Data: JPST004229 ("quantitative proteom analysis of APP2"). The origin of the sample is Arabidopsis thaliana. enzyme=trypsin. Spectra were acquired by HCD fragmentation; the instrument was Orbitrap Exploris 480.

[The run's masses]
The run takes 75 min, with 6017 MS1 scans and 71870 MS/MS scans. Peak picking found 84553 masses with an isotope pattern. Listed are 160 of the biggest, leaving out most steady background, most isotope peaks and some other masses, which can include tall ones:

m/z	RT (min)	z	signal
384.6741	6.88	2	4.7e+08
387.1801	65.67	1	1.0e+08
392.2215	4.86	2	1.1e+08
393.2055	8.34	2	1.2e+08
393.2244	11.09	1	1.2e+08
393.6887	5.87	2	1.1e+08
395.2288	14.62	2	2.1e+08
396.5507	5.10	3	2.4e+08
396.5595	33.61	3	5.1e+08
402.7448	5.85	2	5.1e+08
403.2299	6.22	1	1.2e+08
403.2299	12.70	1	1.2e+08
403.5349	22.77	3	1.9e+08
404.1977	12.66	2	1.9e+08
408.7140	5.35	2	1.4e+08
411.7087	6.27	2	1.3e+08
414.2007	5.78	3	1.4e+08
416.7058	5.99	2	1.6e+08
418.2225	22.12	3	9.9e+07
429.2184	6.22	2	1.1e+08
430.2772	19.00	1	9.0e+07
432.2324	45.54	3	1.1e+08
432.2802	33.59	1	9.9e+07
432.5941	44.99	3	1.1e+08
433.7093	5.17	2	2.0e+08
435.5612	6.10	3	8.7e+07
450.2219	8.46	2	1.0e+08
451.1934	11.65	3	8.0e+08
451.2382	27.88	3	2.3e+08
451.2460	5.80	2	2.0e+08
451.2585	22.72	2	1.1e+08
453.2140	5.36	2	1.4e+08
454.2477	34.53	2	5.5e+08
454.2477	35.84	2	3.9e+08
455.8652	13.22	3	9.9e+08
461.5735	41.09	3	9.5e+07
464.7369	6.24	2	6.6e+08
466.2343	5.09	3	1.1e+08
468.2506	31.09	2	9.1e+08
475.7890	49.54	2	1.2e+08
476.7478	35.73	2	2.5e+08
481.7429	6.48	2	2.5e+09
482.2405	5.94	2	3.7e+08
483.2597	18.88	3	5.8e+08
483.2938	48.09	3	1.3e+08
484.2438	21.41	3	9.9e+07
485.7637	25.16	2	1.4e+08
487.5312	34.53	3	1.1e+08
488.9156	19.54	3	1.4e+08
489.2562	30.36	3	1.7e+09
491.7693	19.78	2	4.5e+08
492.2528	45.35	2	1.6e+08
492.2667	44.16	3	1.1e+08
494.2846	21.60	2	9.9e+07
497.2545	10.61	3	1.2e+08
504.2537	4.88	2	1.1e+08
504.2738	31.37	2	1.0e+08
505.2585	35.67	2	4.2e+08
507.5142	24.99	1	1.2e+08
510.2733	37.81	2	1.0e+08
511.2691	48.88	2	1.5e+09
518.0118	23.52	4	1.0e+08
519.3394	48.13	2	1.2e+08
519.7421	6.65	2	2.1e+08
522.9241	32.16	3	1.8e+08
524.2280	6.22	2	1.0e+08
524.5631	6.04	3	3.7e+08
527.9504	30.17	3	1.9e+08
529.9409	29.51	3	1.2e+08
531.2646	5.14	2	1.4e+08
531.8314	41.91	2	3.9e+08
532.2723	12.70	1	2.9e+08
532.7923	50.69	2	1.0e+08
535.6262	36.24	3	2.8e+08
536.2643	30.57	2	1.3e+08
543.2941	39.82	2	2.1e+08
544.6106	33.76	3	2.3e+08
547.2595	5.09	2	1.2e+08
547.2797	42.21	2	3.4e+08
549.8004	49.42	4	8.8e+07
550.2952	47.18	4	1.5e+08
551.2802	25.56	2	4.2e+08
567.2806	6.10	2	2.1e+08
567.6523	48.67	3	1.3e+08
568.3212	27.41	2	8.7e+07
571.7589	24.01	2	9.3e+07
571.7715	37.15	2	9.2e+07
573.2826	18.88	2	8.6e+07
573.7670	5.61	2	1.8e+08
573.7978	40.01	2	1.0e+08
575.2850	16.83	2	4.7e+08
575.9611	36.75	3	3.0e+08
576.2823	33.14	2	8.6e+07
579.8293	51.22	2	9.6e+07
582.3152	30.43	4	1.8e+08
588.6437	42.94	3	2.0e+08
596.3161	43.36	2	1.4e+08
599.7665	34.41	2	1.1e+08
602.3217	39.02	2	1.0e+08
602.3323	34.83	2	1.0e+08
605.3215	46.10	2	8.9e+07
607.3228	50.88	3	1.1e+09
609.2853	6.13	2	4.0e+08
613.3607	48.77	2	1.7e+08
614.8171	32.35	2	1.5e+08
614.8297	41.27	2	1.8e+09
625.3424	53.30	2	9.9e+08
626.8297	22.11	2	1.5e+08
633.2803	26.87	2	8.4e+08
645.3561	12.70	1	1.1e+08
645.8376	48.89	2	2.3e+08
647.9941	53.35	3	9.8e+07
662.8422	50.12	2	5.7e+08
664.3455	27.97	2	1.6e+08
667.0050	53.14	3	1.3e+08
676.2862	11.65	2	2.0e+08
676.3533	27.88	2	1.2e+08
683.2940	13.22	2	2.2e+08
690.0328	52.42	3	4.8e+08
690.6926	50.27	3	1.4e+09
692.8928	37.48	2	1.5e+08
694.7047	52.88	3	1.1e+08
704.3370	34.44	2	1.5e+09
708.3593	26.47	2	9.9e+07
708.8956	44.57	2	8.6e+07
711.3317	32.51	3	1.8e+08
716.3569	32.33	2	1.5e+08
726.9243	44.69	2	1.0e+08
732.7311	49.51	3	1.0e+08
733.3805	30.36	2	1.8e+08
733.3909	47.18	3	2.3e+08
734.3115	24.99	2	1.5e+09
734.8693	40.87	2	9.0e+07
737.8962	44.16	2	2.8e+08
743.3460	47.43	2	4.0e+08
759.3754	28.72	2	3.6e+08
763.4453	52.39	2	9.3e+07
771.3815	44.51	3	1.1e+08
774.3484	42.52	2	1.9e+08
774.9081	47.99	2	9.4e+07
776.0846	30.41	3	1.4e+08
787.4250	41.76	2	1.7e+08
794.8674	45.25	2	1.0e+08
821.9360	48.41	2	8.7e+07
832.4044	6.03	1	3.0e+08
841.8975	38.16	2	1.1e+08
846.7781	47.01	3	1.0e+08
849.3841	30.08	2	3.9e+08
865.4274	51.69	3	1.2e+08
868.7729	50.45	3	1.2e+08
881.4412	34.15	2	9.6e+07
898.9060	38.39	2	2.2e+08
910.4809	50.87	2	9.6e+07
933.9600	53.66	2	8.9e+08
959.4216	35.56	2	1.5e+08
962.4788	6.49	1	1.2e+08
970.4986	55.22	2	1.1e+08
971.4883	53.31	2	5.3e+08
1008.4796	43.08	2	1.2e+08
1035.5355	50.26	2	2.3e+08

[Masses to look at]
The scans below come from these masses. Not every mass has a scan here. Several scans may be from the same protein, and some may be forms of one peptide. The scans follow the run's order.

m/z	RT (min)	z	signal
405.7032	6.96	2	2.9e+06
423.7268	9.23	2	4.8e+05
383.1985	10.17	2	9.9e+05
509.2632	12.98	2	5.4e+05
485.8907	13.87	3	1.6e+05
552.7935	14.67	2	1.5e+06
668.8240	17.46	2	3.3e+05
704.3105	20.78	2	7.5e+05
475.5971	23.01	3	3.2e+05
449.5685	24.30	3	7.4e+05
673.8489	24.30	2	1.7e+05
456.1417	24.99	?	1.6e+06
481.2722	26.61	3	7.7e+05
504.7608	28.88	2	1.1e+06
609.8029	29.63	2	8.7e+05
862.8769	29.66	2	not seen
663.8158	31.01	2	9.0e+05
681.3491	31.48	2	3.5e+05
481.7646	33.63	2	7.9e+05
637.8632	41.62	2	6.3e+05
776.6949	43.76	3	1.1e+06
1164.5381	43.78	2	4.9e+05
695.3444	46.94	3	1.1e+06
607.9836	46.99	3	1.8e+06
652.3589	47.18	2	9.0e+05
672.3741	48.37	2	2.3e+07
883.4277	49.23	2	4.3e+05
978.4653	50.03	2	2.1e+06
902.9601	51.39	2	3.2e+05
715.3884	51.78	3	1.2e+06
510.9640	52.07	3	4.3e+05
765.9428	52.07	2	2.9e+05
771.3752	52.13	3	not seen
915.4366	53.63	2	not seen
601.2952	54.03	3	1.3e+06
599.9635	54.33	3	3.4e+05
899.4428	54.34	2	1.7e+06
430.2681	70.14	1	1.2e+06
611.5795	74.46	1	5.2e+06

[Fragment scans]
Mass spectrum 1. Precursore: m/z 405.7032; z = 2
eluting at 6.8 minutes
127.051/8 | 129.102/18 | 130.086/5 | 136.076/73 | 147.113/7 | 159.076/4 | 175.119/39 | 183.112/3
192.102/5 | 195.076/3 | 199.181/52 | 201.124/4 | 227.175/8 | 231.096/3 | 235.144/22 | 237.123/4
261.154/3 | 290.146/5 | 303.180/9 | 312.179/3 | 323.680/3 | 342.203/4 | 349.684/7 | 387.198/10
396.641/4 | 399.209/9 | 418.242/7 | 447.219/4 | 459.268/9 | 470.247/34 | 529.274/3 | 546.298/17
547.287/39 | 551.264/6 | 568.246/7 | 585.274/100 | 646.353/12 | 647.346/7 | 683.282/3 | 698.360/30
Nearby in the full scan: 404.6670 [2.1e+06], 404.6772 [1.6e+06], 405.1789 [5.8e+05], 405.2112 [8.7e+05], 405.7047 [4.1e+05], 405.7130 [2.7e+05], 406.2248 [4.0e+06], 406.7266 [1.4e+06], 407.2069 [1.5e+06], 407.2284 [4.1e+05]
Peak annotations:
147.113  y1 +K
261.154  y2 +N
447.219  y4 +GE
546.298  y5 +V
647.346  y6 +T
129.102  y1-H2O
130.086  y1-NH3
237.123  a2
136.076  imm. Y
Rank 1: YTVGENK (confidence 0.98)
Source protein: Early nodulin-like protein 17 (ENODL17, Q39131)
Looks chimeric with: LLDASHR (2+), giving y1 175.119, b2 227.175, y2 312.179, b3 342.203, y3 399.209, y4 470.247, y5 585.274, y6 698.360

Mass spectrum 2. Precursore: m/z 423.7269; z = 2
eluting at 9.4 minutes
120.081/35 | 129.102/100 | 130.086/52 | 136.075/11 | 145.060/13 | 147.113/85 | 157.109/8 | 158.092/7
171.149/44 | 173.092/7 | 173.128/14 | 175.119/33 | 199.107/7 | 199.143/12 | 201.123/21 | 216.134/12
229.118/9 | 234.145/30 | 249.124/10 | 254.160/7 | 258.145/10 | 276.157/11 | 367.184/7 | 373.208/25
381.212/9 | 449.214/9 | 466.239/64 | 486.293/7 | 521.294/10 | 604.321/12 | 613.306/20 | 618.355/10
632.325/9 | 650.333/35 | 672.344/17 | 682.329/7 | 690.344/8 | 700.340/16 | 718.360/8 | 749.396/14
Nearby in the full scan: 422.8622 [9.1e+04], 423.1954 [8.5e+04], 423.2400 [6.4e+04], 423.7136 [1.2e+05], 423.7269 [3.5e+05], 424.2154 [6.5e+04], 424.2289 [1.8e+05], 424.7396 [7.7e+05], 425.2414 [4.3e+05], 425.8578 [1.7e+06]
Peak annotations:
147.113  y1 +K
234.145  y2 +S
381.212  y3 +F
690.344  y6 +PPD
254.160  b2 +RP
466.239  b4 +PD
613.306  b5 +F
700.340  b6 +S
129.102  y1-H2O
130.086  y1-NH3
216.134  y2-H2O
449.214  b4-NH3
682.329  b6-H2O
672.344  a6
120.081  imm. F
Rank 1: RPPDFSK (confidence 0.99)
Source protein: 1,4-dihydroxy-2-naphthoyl-CoA synthase, peroxisomal (MENB, Q8GYN9)

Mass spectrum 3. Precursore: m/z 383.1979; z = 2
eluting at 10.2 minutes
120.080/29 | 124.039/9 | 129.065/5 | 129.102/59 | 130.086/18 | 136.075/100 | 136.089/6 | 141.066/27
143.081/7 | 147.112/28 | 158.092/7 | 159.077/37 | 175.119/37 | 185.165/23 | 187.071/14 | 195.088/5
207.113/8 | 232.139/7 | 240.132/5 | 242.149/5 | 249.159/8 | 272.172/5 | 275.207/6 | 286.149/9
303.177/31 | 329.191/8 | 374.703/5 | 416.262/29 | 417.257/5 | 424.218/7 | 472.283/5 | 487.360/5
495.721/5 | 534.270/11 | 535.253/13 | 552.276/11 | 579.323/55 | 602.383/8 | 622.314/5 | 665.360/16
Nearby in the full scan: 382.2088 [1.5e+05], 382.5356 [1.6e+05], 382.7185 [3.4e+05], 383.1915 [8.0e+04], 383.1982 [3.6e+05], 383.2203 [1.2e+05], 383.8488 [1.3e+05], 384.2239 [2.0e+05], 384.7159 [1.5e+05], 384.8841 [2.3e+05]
Peak annotations:
175.119  y1 +R
232.139  y2 +G
303.177  y3 +A
416.262  y4 +L
579.323  y5 +Y
187.071  b2 +AD
158.092  y1-NH3
286.149  y3-NH3
159.077  a2
129.065  AG internal
242.149  LAG internal
136.075  imm. Y
Rank 1: ADYLAGR (confidence 0.99)
Source protein: E3 ubiquitin-protein ligase XBAT33 (XBAT33, Q4FE45)

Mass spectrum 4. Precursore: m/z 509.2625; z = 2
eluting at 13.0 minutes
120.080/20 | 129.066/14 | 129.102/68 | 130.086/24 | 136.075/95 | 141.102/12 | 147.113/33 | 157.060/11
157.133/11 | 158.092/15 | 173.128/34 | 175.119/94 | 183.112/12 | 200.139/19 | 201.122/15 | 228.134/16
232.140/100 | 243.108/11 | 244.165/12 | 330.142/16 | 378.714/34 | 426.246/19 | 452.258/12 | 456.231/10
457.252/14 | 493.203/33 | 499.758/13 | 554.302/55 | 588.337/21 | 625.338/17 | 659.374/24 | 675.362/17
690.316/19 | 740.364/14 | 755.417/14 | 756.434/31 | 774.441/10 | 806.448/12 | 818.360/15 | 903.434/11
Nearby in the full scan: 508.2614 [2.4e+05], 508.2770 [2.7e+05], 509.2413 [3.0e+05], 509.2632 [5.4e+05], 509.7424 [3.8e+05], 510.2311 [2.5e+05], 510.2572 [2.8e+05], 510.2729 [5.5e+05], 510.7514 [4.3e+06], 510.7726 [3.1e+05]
Peak annotations:
147.113  y1 +K
244.165  y2 +P
588.337  y6
659.374  y7 +A
756.434  y8 +P
378.714  y8 2+
129.102  y1-H2O
130.086  y1-NH3
157.060  b2-H2O
Rank 1: SSSPALSSGPK (confidence 0.99)
Source protein: Stearoyl-[acyl-carrier-protein] 9-desaturase 7, chloroplastic (FAB2, O22832)

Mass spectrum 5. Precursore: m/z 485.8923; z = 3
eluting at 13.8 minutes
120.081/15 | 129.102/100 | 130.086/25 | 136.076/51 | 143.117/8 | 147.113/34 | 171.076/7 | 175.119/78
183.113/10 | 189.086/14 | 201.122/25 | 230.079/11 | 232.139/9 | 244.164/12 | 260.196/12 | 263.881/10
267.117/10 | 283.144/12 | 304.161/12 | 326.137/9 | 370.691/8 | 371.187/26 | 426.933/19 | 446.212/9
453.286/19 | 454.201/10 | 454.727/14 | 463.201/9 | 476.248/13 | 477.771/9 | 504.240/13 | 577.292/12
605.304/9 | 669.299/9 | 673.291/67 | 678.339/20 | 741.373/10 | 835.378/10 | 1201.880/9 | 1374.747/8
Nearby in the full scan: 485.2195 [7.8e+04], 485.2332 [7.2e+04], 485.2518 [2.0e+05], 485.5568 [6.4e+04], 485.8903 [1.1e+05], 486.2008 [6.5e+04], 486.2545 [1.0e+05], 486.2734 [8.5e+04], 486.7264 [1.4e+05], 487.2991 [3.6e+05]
Peak annotations: -
Rank 1: no confident match

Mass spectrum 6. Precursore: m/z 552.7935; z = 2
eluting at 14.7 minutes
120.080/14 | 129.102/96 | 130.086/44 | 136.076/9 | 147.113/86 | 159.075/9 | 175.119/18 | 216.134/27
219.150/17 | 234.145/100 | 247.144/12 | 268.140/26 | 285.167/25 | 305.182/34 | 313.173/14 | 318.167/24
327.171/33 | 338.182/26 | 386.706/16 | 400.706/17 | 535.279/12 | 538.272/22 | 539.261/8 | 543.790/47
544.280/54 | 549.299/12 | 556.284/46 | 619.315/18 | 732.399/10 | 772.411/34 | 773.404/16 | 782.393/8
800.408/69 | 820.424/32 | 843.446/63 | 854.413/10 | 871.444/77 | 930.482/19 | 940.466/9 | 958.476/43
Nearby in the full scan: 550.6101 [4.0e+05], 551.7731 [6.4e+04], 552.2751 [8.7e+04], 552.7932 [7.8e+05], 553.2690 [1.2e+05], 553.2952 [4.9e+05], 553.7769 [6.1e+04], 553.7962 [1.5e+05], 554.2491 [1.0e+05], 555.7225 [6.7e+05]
Peak annotations:
147.113  y1 +K
234.145  y2 +S
305.182  y3 +A
549.299  y5 +PF
820.424  y8 +PSS
285.167  b2 +QR
556.284  b5 +PSS
327.171  b6 2+ +P
800.408  b7 +F
400.706  b7 2+
871.444  b8 +A
958.476  b9 +S
129.102  y1-H2O
130.086  y1-NH3
216.134  y2-H2O
619.315  y6-NH3
268.140  b2-NH3
538.272  b5-H2O
539.261  b5-NH3
318.167  b6-H2O 2+
782.393  b7-H2O
854.413  b8-NH3
940.466  b9-H2O
772.411  a7
843.446  a8
930.482  a9
543.790  p-H2O 2+
544.280  p-NH3 2+
159.075  AS internal
120.080  imm. F
Rank 1: QRPSSPFASK (confidence 0.99)
Source protein: Protein PLASTID TRANSCRIPTIONALLY ACTIVE 16, chloroplastic (PTAC16, Q9STF2)

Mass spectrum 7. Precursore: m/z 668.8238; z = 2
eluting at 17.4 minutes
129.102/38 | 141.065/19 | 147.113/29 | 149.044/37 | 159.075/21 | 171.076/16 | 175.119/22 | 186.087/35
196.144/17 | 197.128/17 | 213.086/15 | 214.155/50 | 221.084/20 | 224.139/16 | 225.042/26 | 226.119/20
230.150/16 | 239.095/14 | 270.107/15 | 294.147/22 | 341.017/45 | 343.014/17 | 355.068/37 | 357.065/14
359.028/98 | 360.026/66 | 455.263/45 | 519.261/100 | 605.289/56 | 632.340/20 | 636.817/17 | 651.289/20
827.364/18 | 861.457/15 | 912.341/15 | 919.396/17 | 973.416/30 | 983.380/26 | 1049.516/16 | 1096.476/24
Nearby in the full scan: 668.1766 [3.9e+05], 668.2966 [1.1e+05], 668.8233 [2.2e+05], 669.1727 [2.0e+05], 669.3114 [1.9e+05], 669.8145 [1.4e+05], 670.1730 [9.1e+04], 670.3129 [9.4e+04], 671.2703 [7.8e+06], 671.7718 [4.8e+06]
Peak annotations:
147.113  y1 +K
294.147  y2 +M[+15.9949]
519.261  y4 +PQ
632.340  y5 +L
861.457  y7 +TQ
1049.516  y9 +TS
159.075  b2 +AS
129.102  y1-H2O
230.150  y2-CH4SO
455.263  y4-CH4SO
141.065  b2-H2O
270.107  b3-H2O
Rank 1: ASETSTQLPQM[+15.9949]K (confidence 0.99)
Source protein: UDP-xylose transporter 3 (UXT3, Q8RXL8)

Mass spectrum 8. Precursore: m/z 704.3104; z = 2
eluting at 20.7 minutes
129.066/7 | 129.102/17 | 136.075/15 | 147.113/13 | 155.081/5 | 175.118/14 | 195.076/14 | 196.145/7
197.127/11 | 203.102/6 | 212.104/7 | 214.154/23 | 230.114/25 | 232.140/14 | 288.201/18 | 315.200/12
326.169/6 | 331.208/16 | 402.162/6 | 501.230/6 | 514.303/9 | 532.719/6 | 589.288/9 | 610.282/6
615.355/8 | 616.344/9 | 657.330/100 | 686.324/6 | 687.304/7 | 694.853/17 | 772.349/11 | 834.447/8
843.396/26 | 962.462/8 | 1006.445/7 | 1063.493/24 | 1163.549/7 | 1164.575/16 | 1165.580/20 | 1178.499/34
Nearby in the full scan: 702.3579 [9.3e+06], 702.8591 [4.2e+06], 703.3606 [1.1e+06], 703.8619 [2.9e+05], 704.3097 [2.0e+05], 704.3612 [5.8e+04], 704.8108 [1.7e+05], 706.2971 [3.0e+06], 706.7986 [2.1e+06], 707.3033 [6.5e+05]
Peak annotations:
175.118  y1 +R
232.140  y2 +G
331.208  y3 +V
657.330  y6 +PND
772.349  y7 +D
843.396  y8 +A
1006.445  y9 +Y
1063.493  y10 +G
1178.499  y11 +D
230.114  b2 +TQ
402.162  b4 +DG
212.104  b2-H2O
136.075  imm. Y
Rank 1: TQDGYADPNDVGR (confidence 0.99)
Source protein: 1,4-dihydroxy-2-naphthoyl-CoA synthase, peroxisomal (MENB, Q8GYN9)

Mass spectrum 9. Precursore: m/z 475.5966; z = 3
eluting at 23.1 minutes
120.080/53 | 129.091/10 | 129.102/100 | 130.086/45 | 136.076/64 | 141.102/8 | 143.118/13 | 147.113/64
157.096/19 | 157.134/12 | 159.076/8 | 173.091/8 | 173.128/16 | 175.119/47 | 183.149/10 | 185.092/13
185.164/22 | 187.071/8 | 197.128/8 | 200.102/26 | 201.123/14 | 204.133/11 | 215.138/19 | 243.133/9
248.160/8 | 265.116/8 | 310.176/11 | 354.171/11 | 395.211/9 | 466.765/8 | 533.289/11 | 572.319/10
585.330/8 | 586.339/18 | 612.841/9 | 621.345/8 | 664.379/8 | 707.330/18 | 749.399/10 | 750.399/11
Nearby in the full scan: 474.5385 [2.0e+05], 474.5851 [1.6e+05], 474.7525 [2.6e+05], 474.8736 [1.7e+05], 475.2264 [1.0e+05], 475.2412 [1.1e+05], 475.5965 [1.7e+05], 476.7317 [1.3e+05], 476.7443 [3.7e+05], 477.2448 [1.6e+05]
Peak annotations: -
Rank 1: unidentified

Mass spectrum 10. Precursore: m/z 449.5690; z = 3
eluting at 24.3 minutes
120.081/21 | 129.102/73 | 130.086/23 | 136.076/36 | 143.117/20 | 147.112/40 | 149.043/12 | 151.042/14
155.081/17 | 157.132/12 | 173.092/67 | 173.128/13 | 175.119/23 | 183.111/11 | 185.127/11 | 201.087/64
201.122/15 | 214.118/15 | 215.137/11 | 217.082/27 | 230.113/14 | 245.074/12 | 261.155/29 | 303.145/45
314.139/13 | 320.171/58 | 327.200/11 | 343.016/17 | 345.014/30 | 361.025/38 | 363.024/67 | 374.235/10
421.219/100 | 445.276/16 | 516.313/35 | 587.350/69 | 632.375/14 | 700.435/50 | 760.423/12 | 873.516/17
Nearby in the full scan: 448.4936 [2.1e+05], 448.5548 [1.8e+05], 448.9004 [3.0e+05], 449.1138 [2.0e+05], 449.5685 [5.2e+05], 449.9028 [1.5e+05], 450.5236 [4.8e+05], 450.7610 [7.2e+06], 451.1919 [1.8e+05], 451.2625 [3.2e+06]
Peak annotations:
147.112  y1 +K
632.375  y5
760.423  y6 +Q
873.516  y7 +L
245.074  b2 +DE
129.102  y1-H2O
130.086  y1-NH3
217.082  a2
Rank 1: DETQLQESLRK (confidence 0.90)
Source protein: Tropinone reductase homolog At2g29360 (SDR, Q9ZW19)

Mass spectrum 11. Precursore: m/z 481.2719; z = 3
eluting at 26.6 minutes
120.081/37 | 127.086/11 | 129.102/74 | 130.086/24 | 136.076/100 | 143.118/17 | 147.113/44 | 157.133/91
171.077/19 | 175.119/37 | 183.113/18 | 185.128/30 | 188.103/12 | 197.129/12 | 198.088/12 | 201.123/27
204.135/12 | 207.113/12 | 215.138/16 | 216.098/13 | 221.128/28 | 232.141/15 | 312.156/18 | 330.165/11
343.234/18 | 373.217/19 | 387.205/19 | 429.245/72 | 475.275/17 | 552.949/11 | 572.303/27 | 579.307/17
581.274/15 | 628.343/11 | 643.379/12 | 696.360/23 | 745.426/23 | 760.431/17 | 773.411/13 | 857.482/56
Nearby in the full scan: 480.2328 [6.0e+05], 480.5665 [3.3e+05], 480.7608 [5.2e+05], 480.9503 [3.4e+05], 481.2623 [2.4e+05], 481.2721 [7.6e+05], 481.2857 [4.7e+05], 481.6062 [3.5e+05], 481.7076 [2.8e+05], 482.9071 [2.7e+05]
Peak annotations:
147.113  y1 +K
760.431  y8
857.482  y9 +P
429.245  y9 2+
185.128  b2 +AI
129.102  y1-H2O
130.086  y1-NH3
157.133  a2
312.156  EVT-H2O internal
330.165  EVT internal
Rank 1: AIEVTAPGGGSLNKK (confidence 0.90)
Source protein: Cold shock domain-containing protein 3 (CSP3, Q94C69)

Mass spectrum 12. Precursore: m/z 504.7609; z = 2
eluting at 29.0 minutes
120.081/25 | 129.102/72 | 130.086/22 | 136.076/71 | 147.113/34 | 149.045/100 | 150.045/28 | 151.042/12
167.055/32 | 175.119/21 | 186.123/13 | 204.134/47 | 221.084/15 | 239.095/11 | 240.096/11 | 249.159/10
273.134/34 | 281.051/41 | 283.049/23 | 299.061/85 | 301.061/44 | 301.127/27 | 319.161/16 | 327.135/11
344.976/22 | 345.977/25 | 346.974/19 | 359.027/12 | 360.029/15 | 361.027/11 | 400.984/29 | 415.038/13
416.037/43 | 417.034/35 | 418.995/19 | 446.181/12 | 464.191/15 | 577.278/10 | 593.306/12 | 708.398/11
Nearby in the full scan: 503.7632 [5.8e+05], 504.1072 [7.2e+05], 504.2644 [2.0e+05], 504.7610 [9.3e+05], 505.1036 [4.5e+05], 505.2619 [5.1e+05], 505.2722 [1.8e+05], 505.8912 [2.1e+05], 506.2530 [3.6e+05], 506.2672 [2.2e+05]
Peak annotations:
147.113  y1 +K
204.134  y2 +G
319.161  y3 +D
708.398  y6 +YLL
301.127  b2 +HY
464.191  b3 +Y
577.278  b4 +L
129.102  y1-H2O
130.086  y1-NH3
186.123  y2-H2O
446.181  b3-H2O
273.134  a2
136.076  imm. Y
Rank 1: HYYLLDGK (confidence 0.99)
Source protein: Early nodulin-like protein 17 (ENODL17, Q39131)

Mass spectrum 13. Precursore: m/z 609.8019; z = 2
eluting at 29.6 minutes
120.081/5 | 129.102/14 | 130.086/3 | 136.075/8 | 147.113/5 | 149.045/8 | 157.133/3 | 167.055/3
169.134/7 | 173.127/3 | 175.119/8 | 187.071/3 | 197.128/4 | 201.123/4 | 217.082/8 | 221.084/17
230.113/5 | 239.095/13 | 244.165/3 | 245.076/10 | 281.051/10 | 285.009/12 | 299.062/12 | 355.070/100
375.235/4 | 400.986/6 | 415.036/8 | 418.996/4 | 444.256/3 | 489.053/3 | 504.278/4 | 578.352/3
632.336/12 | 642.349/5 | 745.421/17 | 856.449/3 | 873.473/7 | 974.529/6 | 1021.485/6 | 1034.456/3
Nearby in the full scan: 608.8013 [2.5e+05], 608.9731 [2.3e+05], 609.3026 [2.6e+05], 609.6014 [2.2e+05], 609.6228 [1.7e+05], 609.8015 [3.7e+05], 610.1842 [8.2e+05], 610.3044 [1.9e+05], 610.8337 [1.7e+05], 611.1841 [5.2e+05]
Compared with scan 10, this peptide measures about 128.10 Da lighter. The peaks in common include that scan's b2. Shifted by that mass: that scan's y5 to 504.278 (y4 here), y6 to 632.336 (y5 here), y7 to 745.421 (y6 here).
Peak annotations:
175.119  y1 +R
375.235  y3 +SL
504.278  y4 +E
632.336  y5 +Q
745.421  y6 +L
873.473  y7 +Q
974.529  y8 +T
245.076  b2 +DE
856.449  y7-NH3
217.082  a2
Rank 1: DETQLQESLR (confidence 0.99)
Source protein: Tropinone reductase homolog At2g29360 (SDR, Q9ZW19) (or a close relative)

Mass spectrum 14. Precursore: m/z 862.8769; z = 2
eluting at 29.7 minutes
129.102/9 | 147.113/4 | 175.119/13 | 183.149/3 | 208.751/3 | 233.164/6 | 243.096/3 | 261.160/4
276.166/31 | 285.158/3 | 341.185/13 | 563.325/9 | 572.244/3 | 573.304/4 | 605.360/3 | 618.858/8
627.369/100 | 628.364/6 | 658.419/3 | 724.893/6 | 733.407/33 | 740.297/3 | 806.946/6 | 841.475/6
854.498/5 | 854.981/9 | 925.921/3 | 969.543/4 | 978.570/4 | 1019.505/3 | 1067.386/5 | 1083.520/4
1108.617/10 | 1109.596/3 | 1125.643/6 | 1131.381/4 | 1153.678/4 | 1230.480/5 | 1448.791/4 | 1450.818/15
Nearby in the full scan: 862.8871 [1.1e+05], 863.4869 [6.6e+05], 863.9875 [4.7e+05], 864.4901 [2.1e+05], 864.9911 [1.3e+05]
Peak annotations:
175.119  y1 +R
276.166  y2 +T
740.297  y6
1131.381  y9 +EM[+15.9949]D
1230.480  y10 +V
285.158  b3 +VAN
Rank 1: VANPIVEM[+15.9949]DGDEM[+31.9898]TR (confidence 0.35)
Source protein: Cytosolic isocitrate dehydrogenase [NADP] (CICDH, Q9SRZ6), if the peptide is right

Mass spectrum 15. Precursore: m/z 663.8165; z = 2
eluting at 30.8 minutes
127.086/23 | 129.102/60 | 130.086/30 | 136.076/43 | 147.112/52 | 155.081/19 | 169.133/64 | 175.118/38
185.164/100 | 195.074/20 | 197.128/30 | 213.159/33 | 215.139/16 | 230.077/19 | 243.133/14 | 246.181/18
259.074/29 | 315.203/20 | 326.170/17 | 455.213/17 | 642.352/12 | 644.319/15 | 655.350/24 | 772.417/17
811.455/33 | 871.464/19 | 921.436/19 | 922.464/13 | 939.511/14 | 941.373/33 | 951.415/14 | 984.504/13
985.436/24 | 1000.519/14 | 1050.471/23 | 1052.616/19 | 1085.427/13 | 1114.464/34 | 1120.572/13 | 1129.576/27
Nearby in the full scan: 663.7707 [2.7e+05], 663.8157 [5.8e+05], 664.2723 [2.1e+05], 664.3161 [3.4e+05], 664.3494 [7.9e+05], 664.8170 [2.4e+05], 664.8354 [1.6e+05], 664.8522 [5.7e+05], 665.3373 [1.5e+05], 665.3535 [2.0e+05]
Peak annotations:
147.112  y1 +K
985.436  y8
1114.464  y9 +E
213.159  b2 +VL
129.102  y1-H2O
130.086  y1-NH3
921.436  y8-CH4SO
1050.471  y9-CH4SO
185.164  a2
136.076  imm. Y
Rank 1: VLEGDLM[+15.9949]NEYK (confidence 0.90)
Source protein: MLP-like protein 43 (MLP43, Q9SSK5)

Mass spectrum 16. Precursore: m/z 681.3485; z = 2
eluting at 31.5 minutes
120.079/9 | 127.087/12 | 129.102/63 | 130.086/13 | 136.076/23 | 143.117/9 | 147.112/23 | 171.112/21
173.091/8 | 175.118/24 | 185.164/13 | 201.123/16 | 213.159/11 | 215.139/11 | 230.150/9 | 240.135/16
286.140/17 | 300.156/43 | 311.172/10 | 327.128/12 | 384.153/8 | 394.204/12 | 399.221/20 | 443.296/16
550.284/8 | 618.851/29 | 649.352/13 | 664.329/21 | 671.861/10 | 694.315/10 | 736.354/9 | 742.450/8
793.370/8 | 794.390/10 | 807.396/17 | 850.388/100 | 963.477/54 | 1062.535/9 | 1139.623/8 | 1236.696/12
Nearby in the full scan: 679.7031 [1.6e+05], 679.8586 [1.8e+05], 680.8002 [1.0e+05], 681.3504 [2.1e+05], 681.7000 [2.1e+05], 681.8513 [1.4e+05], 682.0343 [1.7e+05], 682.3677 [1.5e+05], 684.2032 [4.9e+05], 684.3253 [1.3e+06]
Peak annotations:
175.118  y1 +R
664.329  y6
793.370  y7 +E
850.388  y8 +G
963.477  y9 +L
1062.535  y10 +V
171.112  b2 +LG
300.156  b3 +E
399.221  b4 +V
143.117  a2
185.164  VL-CO internal
213.159  VL internal
286.140  GEV internal
Rank 1: LGEVLGESSESVR (confidence 0.99)
Source protein: SIS domain-containing protein (Q8LEI8)
Looks chimeric with: GPGGDIPAAAPPAQTAEVPAKK (3+), giving y1 147.112, b5 384.153, y4 443.296, b10 807.396, y12 1236.696

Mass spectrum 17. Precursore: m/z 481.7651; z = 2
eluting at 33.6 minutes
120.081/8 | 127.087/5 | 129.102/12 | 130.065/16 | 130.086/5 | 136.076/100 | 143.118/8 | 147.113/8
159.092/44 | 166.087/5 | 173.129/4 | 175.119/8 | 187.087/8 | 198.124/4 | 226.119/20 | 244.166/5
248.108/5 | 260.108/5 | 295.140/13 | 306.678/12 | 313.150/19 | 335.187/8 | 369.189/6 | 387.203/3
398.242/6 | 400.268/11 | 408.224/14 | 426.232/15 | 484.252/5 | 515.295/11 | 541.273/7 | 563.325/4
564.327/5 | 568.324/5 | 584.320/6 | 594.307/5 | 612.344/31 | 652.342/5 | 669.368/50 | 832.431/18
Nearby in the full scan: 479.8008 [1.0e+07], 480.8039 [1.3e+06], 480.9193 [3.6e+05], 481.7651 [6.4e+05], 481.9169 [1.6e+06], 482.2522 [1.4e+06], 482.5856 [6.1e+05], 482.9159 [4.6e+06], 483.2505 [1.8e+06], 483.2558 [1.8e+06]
Peak annotations:
147.113  y1 +K
129.102  y1-H2O
130.086  y1-NH3
Rank 1: VM[+15.9949]IVDEIK (confidence 0.60)
Source protein: UDP-glycosyltransferase 88A1 (UGT88A1, Q9LK73), if the peptide is right

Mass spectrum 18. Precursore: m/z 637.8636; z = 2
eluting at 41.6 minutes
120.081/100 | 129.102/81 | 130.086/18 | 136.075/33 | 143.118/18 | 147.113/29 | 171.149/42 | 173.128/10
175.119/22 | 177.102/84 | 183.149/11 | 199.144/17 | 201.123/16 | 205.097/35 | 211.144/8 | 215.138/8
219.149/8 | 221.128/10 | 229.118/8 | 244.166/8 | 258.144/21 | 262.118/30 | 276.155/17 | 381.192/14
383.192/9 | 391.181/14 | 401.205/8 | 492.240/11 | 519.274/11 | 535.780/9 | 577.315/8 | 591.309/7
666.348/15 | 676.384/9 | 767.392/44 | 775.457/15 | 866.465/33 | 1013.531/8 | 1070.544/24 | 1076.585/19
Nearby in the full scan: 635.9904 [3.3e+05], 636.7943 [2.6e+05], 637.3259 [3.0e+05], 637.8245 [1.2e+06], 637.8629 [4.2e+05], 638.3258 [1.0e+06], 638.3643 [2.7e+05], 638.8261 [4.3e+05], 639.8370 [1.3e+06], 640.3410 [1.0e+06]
Peak annotations:
147.113  y1 +K
577.315  y5
676.384  y6 +V
775.457  y7 +V
1076.585  y10 +DSV
199.144  b2 +VV
401.205  b4 +DS
129.102  y1-H2O
130.086  y1-NH3
383.192  b4-H2O
171.149  a2
Rank 1: VVDSVVVTELSK (confidence 0.99)
Source protein: CDGSH iron-sulfur domain-containing protein NEET (NEET, Q9FLI7)

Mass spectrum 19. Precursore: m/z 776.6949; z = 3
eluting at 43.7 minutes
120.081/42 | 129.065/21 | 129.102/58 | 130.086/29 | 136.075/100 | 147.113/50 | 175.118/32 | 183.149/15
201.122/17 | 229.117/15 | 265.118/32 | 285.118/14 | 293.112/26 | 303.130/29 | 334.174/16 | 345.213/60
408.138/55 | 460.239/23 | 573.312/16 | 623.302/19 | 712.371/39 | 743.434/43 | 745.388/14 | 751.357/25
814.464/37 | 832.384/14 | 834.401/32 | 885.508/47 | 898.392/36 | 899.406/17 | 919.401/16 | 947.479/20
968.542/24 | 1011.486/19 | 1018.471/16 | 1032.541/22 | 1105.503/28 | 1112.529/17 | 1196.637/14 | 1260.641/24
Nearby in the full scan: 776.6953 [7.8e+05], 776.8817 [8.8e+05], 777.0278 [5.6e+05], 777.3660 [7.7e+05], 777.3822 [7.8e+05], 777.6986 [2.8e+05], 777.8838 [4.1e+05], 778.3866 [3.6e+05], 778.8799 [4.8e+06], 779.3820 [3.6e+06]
Peak annotations:
147.113  y1 +K
623.302  y5
751.357  y6 +Q
898.392  y7 +M[+15.9949]
1011.486  y8 +L
1112.529  y9 +T
303.130  b3 +SSQ
129.102  y1-H2O
130.086  y1-NH3
834.401  y7-CH4SO
947.479  y8-CH4SO
285.118  b3-H2O
Rank 1: SSQINDAGSIDQTLM[+15.9949]QSM[+15.9949]ELK (confidence 0.90)
Source protein: Protein BOLA4, chloroplastic/mitochondrial (BOLA4, Q9LF68)
Looks chimeric with: YEDLM[+15.9949]AAGIIDPTK (2+), giving b2 293.112, y3 345.213, b3 408.138, y4 460.239, y8 814.464, y10 1032.541, y12 1260.641

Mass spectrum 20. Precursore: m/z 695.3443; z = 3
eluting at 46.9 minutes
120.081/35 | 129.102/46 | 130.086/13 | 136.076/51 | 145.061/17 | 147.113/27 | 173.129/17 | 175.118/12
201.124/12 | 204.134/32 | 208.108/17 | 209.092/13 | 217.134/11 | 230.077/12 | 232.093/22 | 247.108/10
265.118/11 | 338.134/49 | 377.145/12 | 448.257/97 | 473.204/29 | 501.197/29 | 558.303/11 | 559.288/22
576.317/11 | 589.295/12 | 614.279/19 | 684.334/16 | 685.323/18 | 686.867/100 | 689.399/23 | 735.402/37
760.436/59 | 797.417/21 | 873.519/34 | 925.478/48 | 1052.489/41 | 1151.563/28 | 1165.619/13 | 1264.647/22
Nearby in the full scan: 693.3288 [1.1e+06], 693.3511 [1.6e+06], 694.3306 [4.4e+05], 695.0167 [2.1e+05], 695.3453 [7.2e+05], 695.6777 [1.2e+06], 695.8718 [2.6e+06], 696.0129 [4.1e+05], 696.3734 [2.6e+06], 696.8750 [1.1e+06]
Peak annotations:
147.113  y1 +K
735.402  y6
1052.489  y9 +SDD
1151.563  y10 +V
1264.647  y11 +L
145.061  b2 +SG
232.093  b3 +S
129.102  y1-H2O
130.086  y1-NH3
377.145  FDN internal
589.295  PEYAK internal
120.081  imm. F
136.076  imm. Y
Rank 1: SGSLFDNVLVSDDPEYAKK (confidence 0.90)
Source protein: Calreticulin-1 (CRT1, O04151)
Looks chimeric with: QPEYLAIQPFGK (2+), giving y2 204.134, y4 448.257, y5 576.317, y6 689.399, y7 760.436, y8 873.519, y10 1165.619

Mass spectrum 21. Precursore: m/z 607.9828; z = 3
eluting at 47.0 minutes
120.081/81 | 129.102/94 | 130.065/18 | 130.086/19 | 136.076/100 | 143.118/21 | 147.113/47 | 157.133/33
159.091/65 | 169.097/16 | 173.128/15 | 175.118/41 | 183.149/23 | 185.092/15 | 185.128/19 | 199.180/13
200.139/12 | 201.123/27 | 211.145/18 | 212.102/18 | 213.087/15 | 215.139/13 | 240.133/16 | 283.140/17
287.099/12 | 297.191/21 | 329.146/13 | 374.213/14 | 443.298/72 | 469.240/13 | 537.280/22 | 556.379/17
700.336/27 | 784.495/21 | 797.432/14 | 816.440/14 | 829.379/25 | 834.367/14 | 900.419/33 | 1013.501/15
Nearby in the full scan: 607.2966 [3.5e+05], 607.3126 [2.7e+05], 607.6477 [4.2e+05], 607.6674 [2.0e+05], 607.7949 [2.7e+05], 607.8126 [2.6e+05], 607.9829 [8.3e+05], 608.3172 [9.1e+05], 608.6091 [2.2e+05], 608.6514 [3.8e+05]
Peak annotations:
147.113  y1 +K
443.298  y4 +PAK
556.379  y5 +L
784.495  y7 +DL
129.102  y1-H2O
130.086  y1-NH3
212.102  b2-H2O
213.087  b2-NH3
469.240  b5-H2O
834.367  b8-H2O
297.191  PAK internal
136.076  imm. Y
159.091  imm. W
Rank 1: QTGSLYSDWDLLPAKK (confidence 0.90)
Source protein: Calreticulin-1 (CRT1, O04151)

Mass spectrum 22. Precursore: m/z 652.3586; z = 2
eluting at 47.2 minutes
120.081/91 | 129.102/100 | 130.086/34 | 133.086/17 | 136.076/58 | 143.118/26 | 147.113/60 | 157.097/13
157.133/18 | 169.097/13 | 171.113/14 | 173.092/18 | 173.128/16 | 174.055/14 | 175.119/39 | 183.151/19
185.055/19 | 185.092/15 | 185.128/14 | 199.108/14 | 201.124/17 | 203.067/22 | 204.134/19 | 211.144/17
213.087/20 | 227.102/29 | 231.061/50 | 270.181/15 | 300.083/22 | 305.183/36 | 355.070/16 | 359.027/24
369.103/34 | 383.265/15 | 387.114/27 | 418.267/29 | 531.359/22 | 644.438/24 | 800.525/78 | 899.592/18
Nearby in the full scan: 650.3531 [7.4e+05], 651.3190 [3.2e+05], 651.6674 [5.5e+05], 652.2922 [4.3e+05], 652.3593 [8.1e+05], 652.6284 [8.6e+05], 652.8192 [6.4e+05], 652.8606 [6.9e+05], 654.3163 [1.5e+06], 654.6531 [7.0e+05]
Peak annotations:
147.113  y1 +K
204.134  y2 +G
305.183  y3 +T
418.267  y4 +L
644.438  y6 +II
800.525  y8 +GV
899.592  y9 +V
231.061  b2 +DD
129.102  y1-H2O
130.086  y1-NH3
300.083  b3-H2O
387.114  b4-H2O
203.067  a2
270.181  GVI internal
383.265  GVII internal
Rank 1: DDSSVGVIILTGK (confidence 0.99)
Source protein: 1,4-dihydroxy-2-naphthoyl-CoA synthase, peroxisomal (MENB, Q8GYN9)

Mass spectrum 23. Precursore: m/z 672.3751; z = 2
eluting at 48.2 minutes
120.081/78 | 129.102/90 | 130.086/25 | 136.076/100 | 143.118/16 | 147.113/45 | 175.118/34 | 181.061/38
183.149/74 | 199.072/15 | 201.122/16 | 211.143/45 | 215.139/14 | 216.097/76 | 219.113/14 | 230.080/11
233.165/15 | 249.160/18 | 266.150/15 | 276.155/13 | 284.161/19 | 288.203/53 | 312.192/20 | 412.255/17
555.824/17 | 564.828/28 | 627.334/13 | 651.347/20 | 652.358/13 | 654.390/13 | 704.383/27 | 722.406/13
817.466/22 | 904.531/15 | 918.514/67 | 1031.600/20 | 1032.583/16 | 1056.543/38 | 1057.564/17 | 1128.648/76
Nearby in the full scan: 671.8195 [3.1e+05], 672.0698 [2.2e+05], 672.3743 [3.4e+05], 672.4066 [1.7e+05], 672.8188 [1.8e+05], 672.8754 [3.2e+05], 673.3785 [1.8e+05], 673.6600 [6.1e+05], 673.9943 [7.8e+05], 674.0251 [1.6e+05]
Peak annotations:
147.113  y1 +K
276.155  y2 +E
704.383  y6
817.466  y7 +I
918.514  y8 +T
1031.600  y9 +L
1128.648  y10 +P
564.828  y10 2+
216.097  b2 +SQ
129.102  y1-H2O
130.086  y1-NH3
555.824  y10-H2O 2+
199.072  b2-NH3
312.192  PLT internal
627.334  PLTISD internal
Rank 1: SQPLTISDLIEK (confidence 0.99)
Source protein: Protein PLASTID TRANSCRIPTIONALLY ACTIVE 16, chloroplastic (PTAC16, Q9STF2)

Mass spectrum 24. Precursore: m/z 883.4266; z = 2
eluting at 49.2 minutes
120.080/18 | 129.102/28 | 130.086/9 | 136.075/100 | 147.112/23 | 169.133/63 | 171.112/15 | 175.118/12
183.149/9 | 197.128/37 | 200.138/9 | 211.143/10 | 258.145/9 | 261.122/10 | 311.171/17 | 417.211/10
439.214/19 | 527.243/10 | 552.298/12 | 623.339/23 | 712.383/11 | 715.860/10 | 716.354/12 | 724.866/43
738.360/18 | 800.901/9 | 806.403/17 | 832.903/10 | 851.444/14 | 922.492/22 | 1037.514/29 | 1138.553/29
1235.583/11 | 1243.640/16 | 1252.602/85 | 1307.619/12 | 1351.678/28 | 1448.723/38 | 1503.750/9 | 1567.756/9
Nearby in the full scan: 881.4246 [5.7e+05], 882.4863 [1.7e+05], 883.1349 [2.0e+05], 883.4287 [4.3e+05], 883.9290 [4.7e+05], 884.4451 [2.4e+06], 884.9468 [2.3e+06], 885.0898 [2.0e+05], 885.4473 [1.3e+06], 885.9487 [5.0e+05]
Peak annotations:
175.118  y1 +R
1307.619  y11
1567.756  y13 +PY
832.903  y14 2+ +P
1243.640  y11-CH4SO
1503.750  y13-CH4SO
800.901  y14-CH4SO 2+
171.112  a2
136.075  imm. Y
Rank 1: TPPYPLDALEPYM[+15.9949]SR (confidence 0.90)
Source protein: Superoxide dismutase [Fe] 3, chloroplastic (FSD3, Q9FMX0)

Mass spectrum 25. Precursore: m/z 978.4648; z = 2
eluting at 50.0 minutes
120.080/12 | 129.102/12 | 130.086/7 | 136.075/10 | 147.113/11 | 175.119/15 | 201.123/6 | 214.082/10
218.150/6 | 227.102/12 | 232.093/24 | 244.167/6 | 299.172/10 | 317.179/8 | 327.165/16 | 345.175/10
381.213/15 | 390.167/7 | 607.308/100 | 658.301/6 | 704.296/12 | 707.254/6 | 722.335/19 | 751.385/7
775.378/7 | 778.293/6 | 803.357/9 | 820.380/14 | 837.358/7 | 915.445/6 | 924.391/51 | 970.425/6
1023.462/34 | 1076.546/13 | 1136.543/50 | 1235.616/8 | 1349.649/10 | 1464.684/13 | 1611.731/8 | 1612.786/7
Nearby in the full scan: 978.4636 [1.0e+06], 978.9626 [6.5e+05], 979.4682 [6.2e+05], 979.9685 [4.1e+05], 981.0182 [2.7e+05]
Against scan 20, the neutral mass is about 128.10 Da lighter. The peaks in common include that scan's b3 and y1. Moved by the same mass: scan 20's y6 to 607.308 (y5 here), y9 to 924.391 (y8 here), y10 to 1023.462 (y9 here), y11 to 1136.543 (y10 here).
Peak annotations:
147.113  y1 +K
218.150  y2 +A
381.213  y3 +Y
607.308  y5 +PE
722.335  y6 +D
837.358  y7 +D
924.391  y8 +S
1023.462  y9 +V
1136.543  y10 +L
1235.616  y11 +V
1349.649  y12 +N
1464.684  y13 +D
232.093  b3 +SGS
345.175  b4 +L
820.380  b8
129.102  y1-H2O
130.086  y1-NH3
201.123  y2-NH3
214.082  b3-H2O
327.165  b4-H2O
704.296  b7-NH3
803.357  b8-NH3
915.445  b9-H2O
317.179  a4
227.102  PE internal
390.167  PEY internal
120.080  imm. F
136.075  imm. Y
Rank 1: SGSLFDNVLVSDDPEYAK (confidence 0.99)
Source protein: Calreticulin-1 (CRT1, O04151)

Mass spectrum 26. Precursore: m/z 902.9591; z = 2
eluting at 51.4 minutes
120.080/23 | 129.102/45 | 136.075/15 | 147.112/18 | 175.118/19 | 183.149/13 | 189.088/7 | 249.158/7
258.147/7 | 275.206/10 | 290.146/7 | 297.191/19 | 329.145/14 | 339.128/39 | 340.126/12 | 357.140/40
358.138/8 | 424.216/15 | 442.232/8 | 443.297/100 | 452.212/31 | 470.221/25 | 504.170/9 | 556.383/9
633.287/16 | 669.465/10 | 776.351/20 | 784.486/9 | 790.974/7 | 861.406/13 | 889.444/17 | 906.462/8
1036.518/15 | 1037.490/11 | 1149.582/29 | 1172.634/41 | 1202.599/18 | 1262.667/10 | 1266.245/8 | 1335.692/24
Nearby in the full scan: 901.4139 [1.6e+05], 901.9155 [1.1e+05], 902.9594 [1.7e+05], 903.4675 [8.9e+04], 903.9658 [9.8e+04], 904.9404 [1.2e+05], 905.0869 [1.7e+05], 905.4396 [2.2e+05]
Compared with scan 21, the neutral mass is about 17.02 Da lighter. Shared peaks include that scan's y1, y4, y5 and y7.
Peak annotations:
147.112  y1 +K
275.206  y2 +K
443.297  y4 +PA
556.383  y5 +L
669.465  y6 +L
784.486  y7 +D
1172.634  y10 +SDW
1335.692  y11 +Y
357.140  b4
470.221  b5 +L
633.287  b6 +Y
129.102  y1-H2O
339.128  b4-H2O
452.212  b5-H2O
329.145  a4
442.232  a5
297.191  PAK internal
504.170  SDWD internal
136.075  imm. Y
Rank 1: [-17.0265]-QTGSLYSDWDLLPAKK (confidence 0.99)
Source protein: Calreticulin-1 (CRT1, O04151)

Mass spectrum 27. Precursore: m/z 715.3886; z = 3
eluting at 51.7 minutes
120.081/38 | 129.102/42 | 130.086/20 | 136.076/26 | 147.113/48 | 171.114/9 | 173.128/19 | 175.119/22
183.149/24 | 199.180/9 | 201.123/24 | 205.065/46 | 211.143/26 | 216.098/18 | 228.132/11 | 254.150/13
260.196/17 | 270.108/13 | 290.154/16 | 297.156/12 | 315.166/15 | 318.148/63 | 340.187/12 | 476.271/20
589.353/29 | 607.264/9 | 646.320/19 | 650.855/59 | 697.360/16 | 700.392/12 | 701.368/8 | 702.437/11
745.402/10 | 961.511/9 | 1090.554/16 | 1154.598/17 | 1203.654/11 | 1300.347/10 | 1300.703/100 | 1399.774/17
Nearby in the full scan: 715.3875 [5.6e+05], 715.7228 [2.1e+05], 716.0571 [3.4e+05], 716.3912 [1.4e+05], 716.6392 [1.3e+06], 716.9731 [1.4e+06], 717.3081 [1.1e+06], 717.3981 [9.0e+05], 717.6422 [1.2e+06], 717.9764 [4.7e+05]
Peak annotations:
147.113  y1 +K
476.271  y4 +ETV
961.511  y8
1090.554  y9 +E
1203.654  y10 +L
1300.703  y11 +P
650.855  y11 2+
1399.774  y12 +V
700.392  y12 2+
205.065  b2 +M[+15.9949]G
318.148  b3 +L
646.320  b6 +INT
745.402  b7 +V
129.102  y1-H2O
130.086  y1-NH3
254.150  b3-CH4SO
290.154  a3
171.114  GL internal
173.128  TV-CO internal
183.149  PL-CO internal
201.123  TV internal
211.143  PL internal
216.098  NT internal
228.132  IN internal
297.156  NTV-H2O internal
315.166  NTV internal
340.187  PLE internal
Rank 1: M[+15.9949]GLINTVVPLEDLEKETVK (confidence 0.99)
Source protein: 1,4-dihydroxy-2-naphthoyl-CoA synthase, peroxisomal (MENB, Q8GYN9)

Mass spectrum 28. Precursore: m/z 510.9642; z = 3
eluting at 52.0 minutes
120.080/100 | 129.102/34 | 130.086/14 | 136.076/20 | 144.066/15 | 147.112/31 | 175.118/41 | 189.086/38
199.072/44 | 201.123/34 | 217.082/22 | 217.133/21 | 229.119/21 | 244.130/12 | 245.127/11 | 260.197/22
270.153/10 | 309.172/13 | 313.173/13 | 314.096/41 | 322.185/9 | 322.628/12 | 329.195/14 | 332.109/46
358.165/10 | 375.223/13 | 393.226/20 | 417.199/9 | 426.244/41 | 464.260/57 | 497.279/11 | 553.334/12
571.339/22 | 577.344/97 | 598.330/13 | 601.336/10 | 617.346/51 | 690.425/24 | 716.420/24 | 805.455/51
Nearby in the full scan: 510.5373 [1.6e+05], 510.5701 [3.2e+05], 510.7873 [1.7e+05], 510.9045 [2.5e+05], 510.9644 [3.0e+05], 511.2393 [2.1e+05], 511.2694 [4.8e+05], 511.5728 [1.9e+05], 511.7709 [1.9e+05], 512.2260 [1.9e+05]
Peak annotations:
147.112  y1 +K
260.197  y2 +I
375.223  y3 +D
617.346  y5 +EL
716.420  y6 +V
244.130  b2 +DK
571.339  b5 +LIT
129.102  y1-H2O
130.086  y1-NH3
553.334  b5-H2O
120.080  imm. F
Rank 1: DKLITPFVELDIK (confidence 0.99)
Source protein: Cytosolic isocitrate dehydrogenase [NADP] (CICDH, Q9SRZ6)
Looks chimeric with: DTDILAAFR (2+), giving y1 175.118, b2 217.082, y2 322.185, b3 332.109, y3 393.226, y4 464.260, y5 577.344, y6 690.425, y7 805.455

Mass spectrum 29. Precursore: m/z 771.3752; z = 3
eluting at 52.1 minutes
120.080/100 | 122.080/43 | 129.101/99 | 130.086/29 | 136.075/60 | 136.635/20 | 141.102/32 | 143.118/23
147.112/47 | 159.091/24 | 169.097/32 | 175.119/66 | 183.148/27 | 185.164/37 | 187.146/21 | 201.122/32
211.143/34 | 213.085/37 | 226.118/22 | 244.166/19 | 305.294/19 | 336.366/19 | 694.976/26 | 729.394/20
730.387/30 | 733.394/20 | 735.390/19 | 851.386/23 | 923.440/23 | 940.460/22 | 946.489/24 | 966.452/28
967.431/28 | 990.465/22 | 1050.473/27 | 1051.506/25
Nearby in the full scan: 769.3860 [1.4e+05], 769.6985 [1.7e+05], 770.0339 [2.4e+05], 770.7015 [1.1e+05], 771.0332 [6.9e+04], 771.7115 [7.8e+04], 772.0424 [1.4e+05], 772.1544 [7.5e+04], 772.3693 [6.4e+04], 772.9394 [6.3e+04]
Peak annotations: -
Rank 1: no confident match

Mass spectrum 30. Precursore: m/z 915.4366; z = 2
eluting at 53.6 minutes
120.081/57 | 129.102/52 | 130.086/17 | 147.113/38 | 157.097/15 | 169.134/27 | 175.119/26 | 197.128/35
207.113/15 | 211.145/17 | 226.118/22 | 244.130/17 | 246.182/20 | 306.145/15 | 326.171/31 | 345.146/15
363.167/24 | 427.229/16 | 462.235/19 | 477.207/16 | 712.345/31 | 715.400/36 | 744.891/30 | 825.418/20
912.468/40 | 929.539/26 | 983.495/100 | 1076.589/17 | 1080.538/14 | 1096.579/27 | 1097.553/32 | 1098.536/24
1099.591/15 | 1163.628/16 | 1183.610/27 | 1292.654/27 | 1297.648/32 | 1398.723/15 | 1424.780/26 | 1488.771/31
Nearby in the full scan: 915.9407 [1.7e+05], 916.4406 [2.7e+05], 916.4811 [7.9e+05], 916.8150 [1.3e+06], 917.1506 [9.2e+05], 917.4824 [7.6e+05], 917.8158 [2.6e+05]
Peak annotations:
175.119  y1 +R
712.345  y5
825.418  y6 +I
912.468  y7 +S
983.495  y8 +A
1096.579  y9 +I
1183.610  y10 +S
1297.648  y11 +N
1398.723  y12 +T
345.146  b4
477.207  y3-NH3
120.081  imm. F
Rank 1: GGETSTNSIASIFAW[+31.9898]TR (confidence 0.85)
Source protein: Cytosolic isocitrate dehydrogenase [NADP] (CICDH, Q9SRZ6)

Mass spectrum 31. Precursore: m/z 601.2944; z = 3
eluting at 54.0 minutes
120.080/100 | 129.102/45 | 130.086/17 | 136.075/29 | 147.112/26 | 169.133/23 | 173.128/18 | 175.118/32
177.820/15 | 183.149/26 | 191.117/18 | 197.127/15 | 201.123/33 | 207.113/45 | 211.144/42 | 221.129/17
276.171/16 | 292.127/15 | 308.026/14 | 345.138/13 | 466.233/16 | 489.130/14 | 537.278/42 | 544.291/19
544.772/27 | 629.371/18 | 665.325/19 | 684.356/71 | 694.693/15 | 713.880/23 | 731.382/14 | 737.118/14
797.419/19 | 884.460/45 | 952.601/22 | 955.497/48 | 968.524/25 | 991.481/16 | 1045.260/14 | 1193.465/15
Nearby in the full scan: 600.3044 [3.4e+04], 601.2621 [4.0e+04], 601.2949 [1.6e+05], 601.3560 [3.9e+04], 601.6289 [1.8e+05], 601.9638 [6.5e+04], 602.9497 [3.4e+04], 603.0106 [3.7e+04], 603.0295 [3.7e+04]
Compared with scan 30, this peptide measures about 28.00 Da lighter. The peaks in common include scan 30's b4 and y1. Shifted by that mass: scan 30's y5 to 684.356, y6 to 797.419, y7 to 884.460, y8 to 955.497.
Peak annotations:
175.118  y1 +R
276.171  y2 +T
466.233  y3 +W[+3.9949]
537.278  y4 +A
684.356  y5 +F
797.419  y6 +I
884.460  y7 +S
955.497  y8 +A
345.138  b4
120.080  imm. F
Rank 1: GGETSTNSIASIFAW[+3.9949]TR (confidence 0.90)
Source protein: Cytosolic isocitrate dehydrogenase [NADP] (CICDH, Q9SRZ6)

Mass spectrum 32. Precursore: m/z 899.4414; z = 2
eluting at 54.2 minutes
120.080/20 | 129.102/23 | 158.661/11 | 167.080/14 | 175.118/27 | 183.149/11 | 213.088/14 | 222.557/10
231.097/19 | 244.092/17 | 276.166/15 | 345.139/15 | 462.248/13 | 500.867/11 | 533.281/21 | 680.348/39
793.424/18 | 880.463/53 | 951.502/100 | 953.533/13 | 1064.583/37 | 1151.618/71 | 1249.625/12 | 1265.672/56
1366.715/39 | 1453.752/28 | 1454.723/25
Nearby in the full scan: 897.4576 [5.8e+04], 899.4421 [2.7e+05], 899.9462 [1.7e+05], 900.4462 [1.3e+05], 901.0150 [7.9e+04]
Against scan 31, this peptide measures about 3.99 Da lighter. Recurring here: scan 31's b4, y1 and y2. Shifted by that mass: scan 31's y3 to 462.248, y4 to 533.281, y5 to 680.348, y6 to 793.424, y7 to 880.463.
Peak annotations:
175.118  y1 +R
276.166  y2 +T
462.248  y3 +W
533.281  y4 +A
680.348  y5 +F
793.424  y6 +I
880.463  y7 +S
951.502  y8 +A
1064.583  y9 +I
1151.618  y10 +S
1265.672  y11 +N
1366.715  y12 +T
1453.752  y13 +S
244.092  b3 +GGE
345.139  b4 +T
213.088  ET-H2O internal
231.097  ET internal
120.080  imm. F
Rank 1: GGETSTNSIASIFAWTR (confidence 0.99)
Source protein: Cytosolic isocitrate dehydrogenase [NADP] (CICDH, Q9SRZ6)

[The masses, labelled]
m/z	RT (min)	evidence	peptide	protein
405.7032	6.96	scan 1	YTVGENK	ENODL17
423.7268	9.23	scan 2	RPPDFSK	MENB
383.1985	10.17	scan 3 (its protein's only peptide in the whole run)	ADYLAGR	XBAT33 (rests on one peptide)
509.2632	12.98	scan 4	SSSPALSSGPK	FAB2
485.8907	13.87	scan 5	unknown	-
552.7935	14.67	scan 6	QRPSSPFASK	PTAC16
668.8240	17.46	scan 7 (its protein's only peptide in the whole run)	ASETSTQLPQM[+15.9949]K	UXT3 (rests on one peptide)
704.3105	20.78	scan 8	TQDGYADPNDVGR	MENB
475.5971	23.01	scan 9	unknown	-
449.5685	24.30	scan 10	DETQLQESLRK	SDR
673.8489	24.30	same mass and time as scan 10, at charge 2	DETQLQESLRK	SDR
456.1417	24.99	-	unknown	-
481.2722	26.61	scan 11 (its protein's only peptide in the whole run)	AIEVTAPGGGSLNKK	CSP3 (rests on one peptide)
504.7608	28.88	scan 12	HYYLLDGK	ENODL17
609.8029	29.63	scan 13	DETQLQESLR	SDR (or a close relative)
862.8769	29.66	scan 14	VANPIVEM[+15.9949]DGDEM[+31.9898]TR (only a guess)	CICDH, if the peptide is right
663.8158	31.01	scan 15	VLEGDLM[+15.9949]NEYK	MLP43
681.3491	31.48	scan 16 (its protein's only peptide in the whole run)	LGEVLGESSESVR	SIS domain-containing protein (Q8LEI8) (rests on one peptide)
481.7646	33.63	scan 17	VM[+15.9949]IVDEIK (uncertain)	UGT88A1, if the peptide is right
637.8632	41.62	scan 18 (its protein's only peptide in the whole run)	VVDSVVVTELSK	NEET (rests on one peptide)
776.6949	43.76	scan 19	SSQINDAGSIDQTLM[+15.9949]QSM[+15.9949]ELK	BOLA4
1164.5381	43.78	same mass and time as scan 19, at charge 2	SSQINDAGSIDQTLM[+15.9949]QSM[+15.9949]ELK	BOLA4
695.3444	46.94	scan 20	SGSLFDNVLVSDDPEYAKK	CRT1
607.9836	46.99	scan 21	QTGSLYSDWDLLPAKK	CRT1
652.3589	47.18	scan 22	DDSSVGVIILTGK	MENB
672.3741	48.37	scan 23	SQPLTISDLIEK	PTAC16
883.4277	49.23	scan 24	TPPYPLDALEPYM[+15.9949]SR	FSD3
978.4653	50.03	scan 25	SGSLFDNVLVSDDPEYAK	CRT1
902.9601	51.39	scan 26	[-17.0265]-QTGSLYSDWDLLPAKK	CRT1
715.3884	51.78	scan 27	M[+15.9949]GLINTVVPLEDLEKETVK	MENB
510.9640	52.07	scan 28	DKLITPFVELDIK	CICDH
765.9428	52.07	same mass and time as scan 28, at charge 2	DKLITPFVELDIK	CICDH
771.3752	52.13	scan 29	unknown	-
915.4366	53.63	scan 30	GGETSTNSIASIFAW[+31.9898]TR	CICDH
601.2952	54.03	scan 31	GGETSTNSIASIFAW[+3.9949]TR	CICDH
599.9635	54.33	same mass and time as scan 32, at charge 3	GGETSTNSIASIFAWTR	CICDH
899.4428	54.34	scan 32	GGETSTNSIASIFAWTR	CICDH
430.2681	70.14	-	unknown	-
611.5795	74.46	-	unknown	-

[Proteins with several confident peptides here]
- Scans 1 and 12: 2 peptides of Early nodulin-like protein 17 (ENODL17, Q39131). These scans cover residues 29-35 and 105-112 of its 172 residues.
- Scans 2, 8, 22 and 27: 4 peptides of 1,4-dihydroxy-2-naphthoyl-CoA synthase, peroxisomal (MENB, Q8GYN9). These scans cover residues 118-130, 145-157, 250-268 and 326-332 of its 337 residues.
- Scans 6 and 23: 2 peptides of Protein PLASTID TRANSCRIPTIONALLY ACTIVE 16, chloroplastic (PTAC16, Q9STF2). These scans cover residues 237-248 and 470-479 of its 510 residues.
- Scans 10 and 13: 2 peptides of Tropinone reductase homolog At2g29360 (SDR, Q9ZW19). These scans cover residues 51-61 of its 271 residues. 1 of the peptides could also come from a close relative.
- Scans 20, 21, 25 and 26: 3 peptides of Calreticulin-1 (CRT1, O04151). These scans cover residues 195-210 and 327-345 of its 425 residues.
- Scans 28, 30, 31 and 32: 2 peptides of Cytosolic isocitrate dehydrogenase [NADP] (CICDH, Q9SRZ6). These scans cover residues 30-42 and 322-338 of its 410 residues. Scan 14 may belong here too.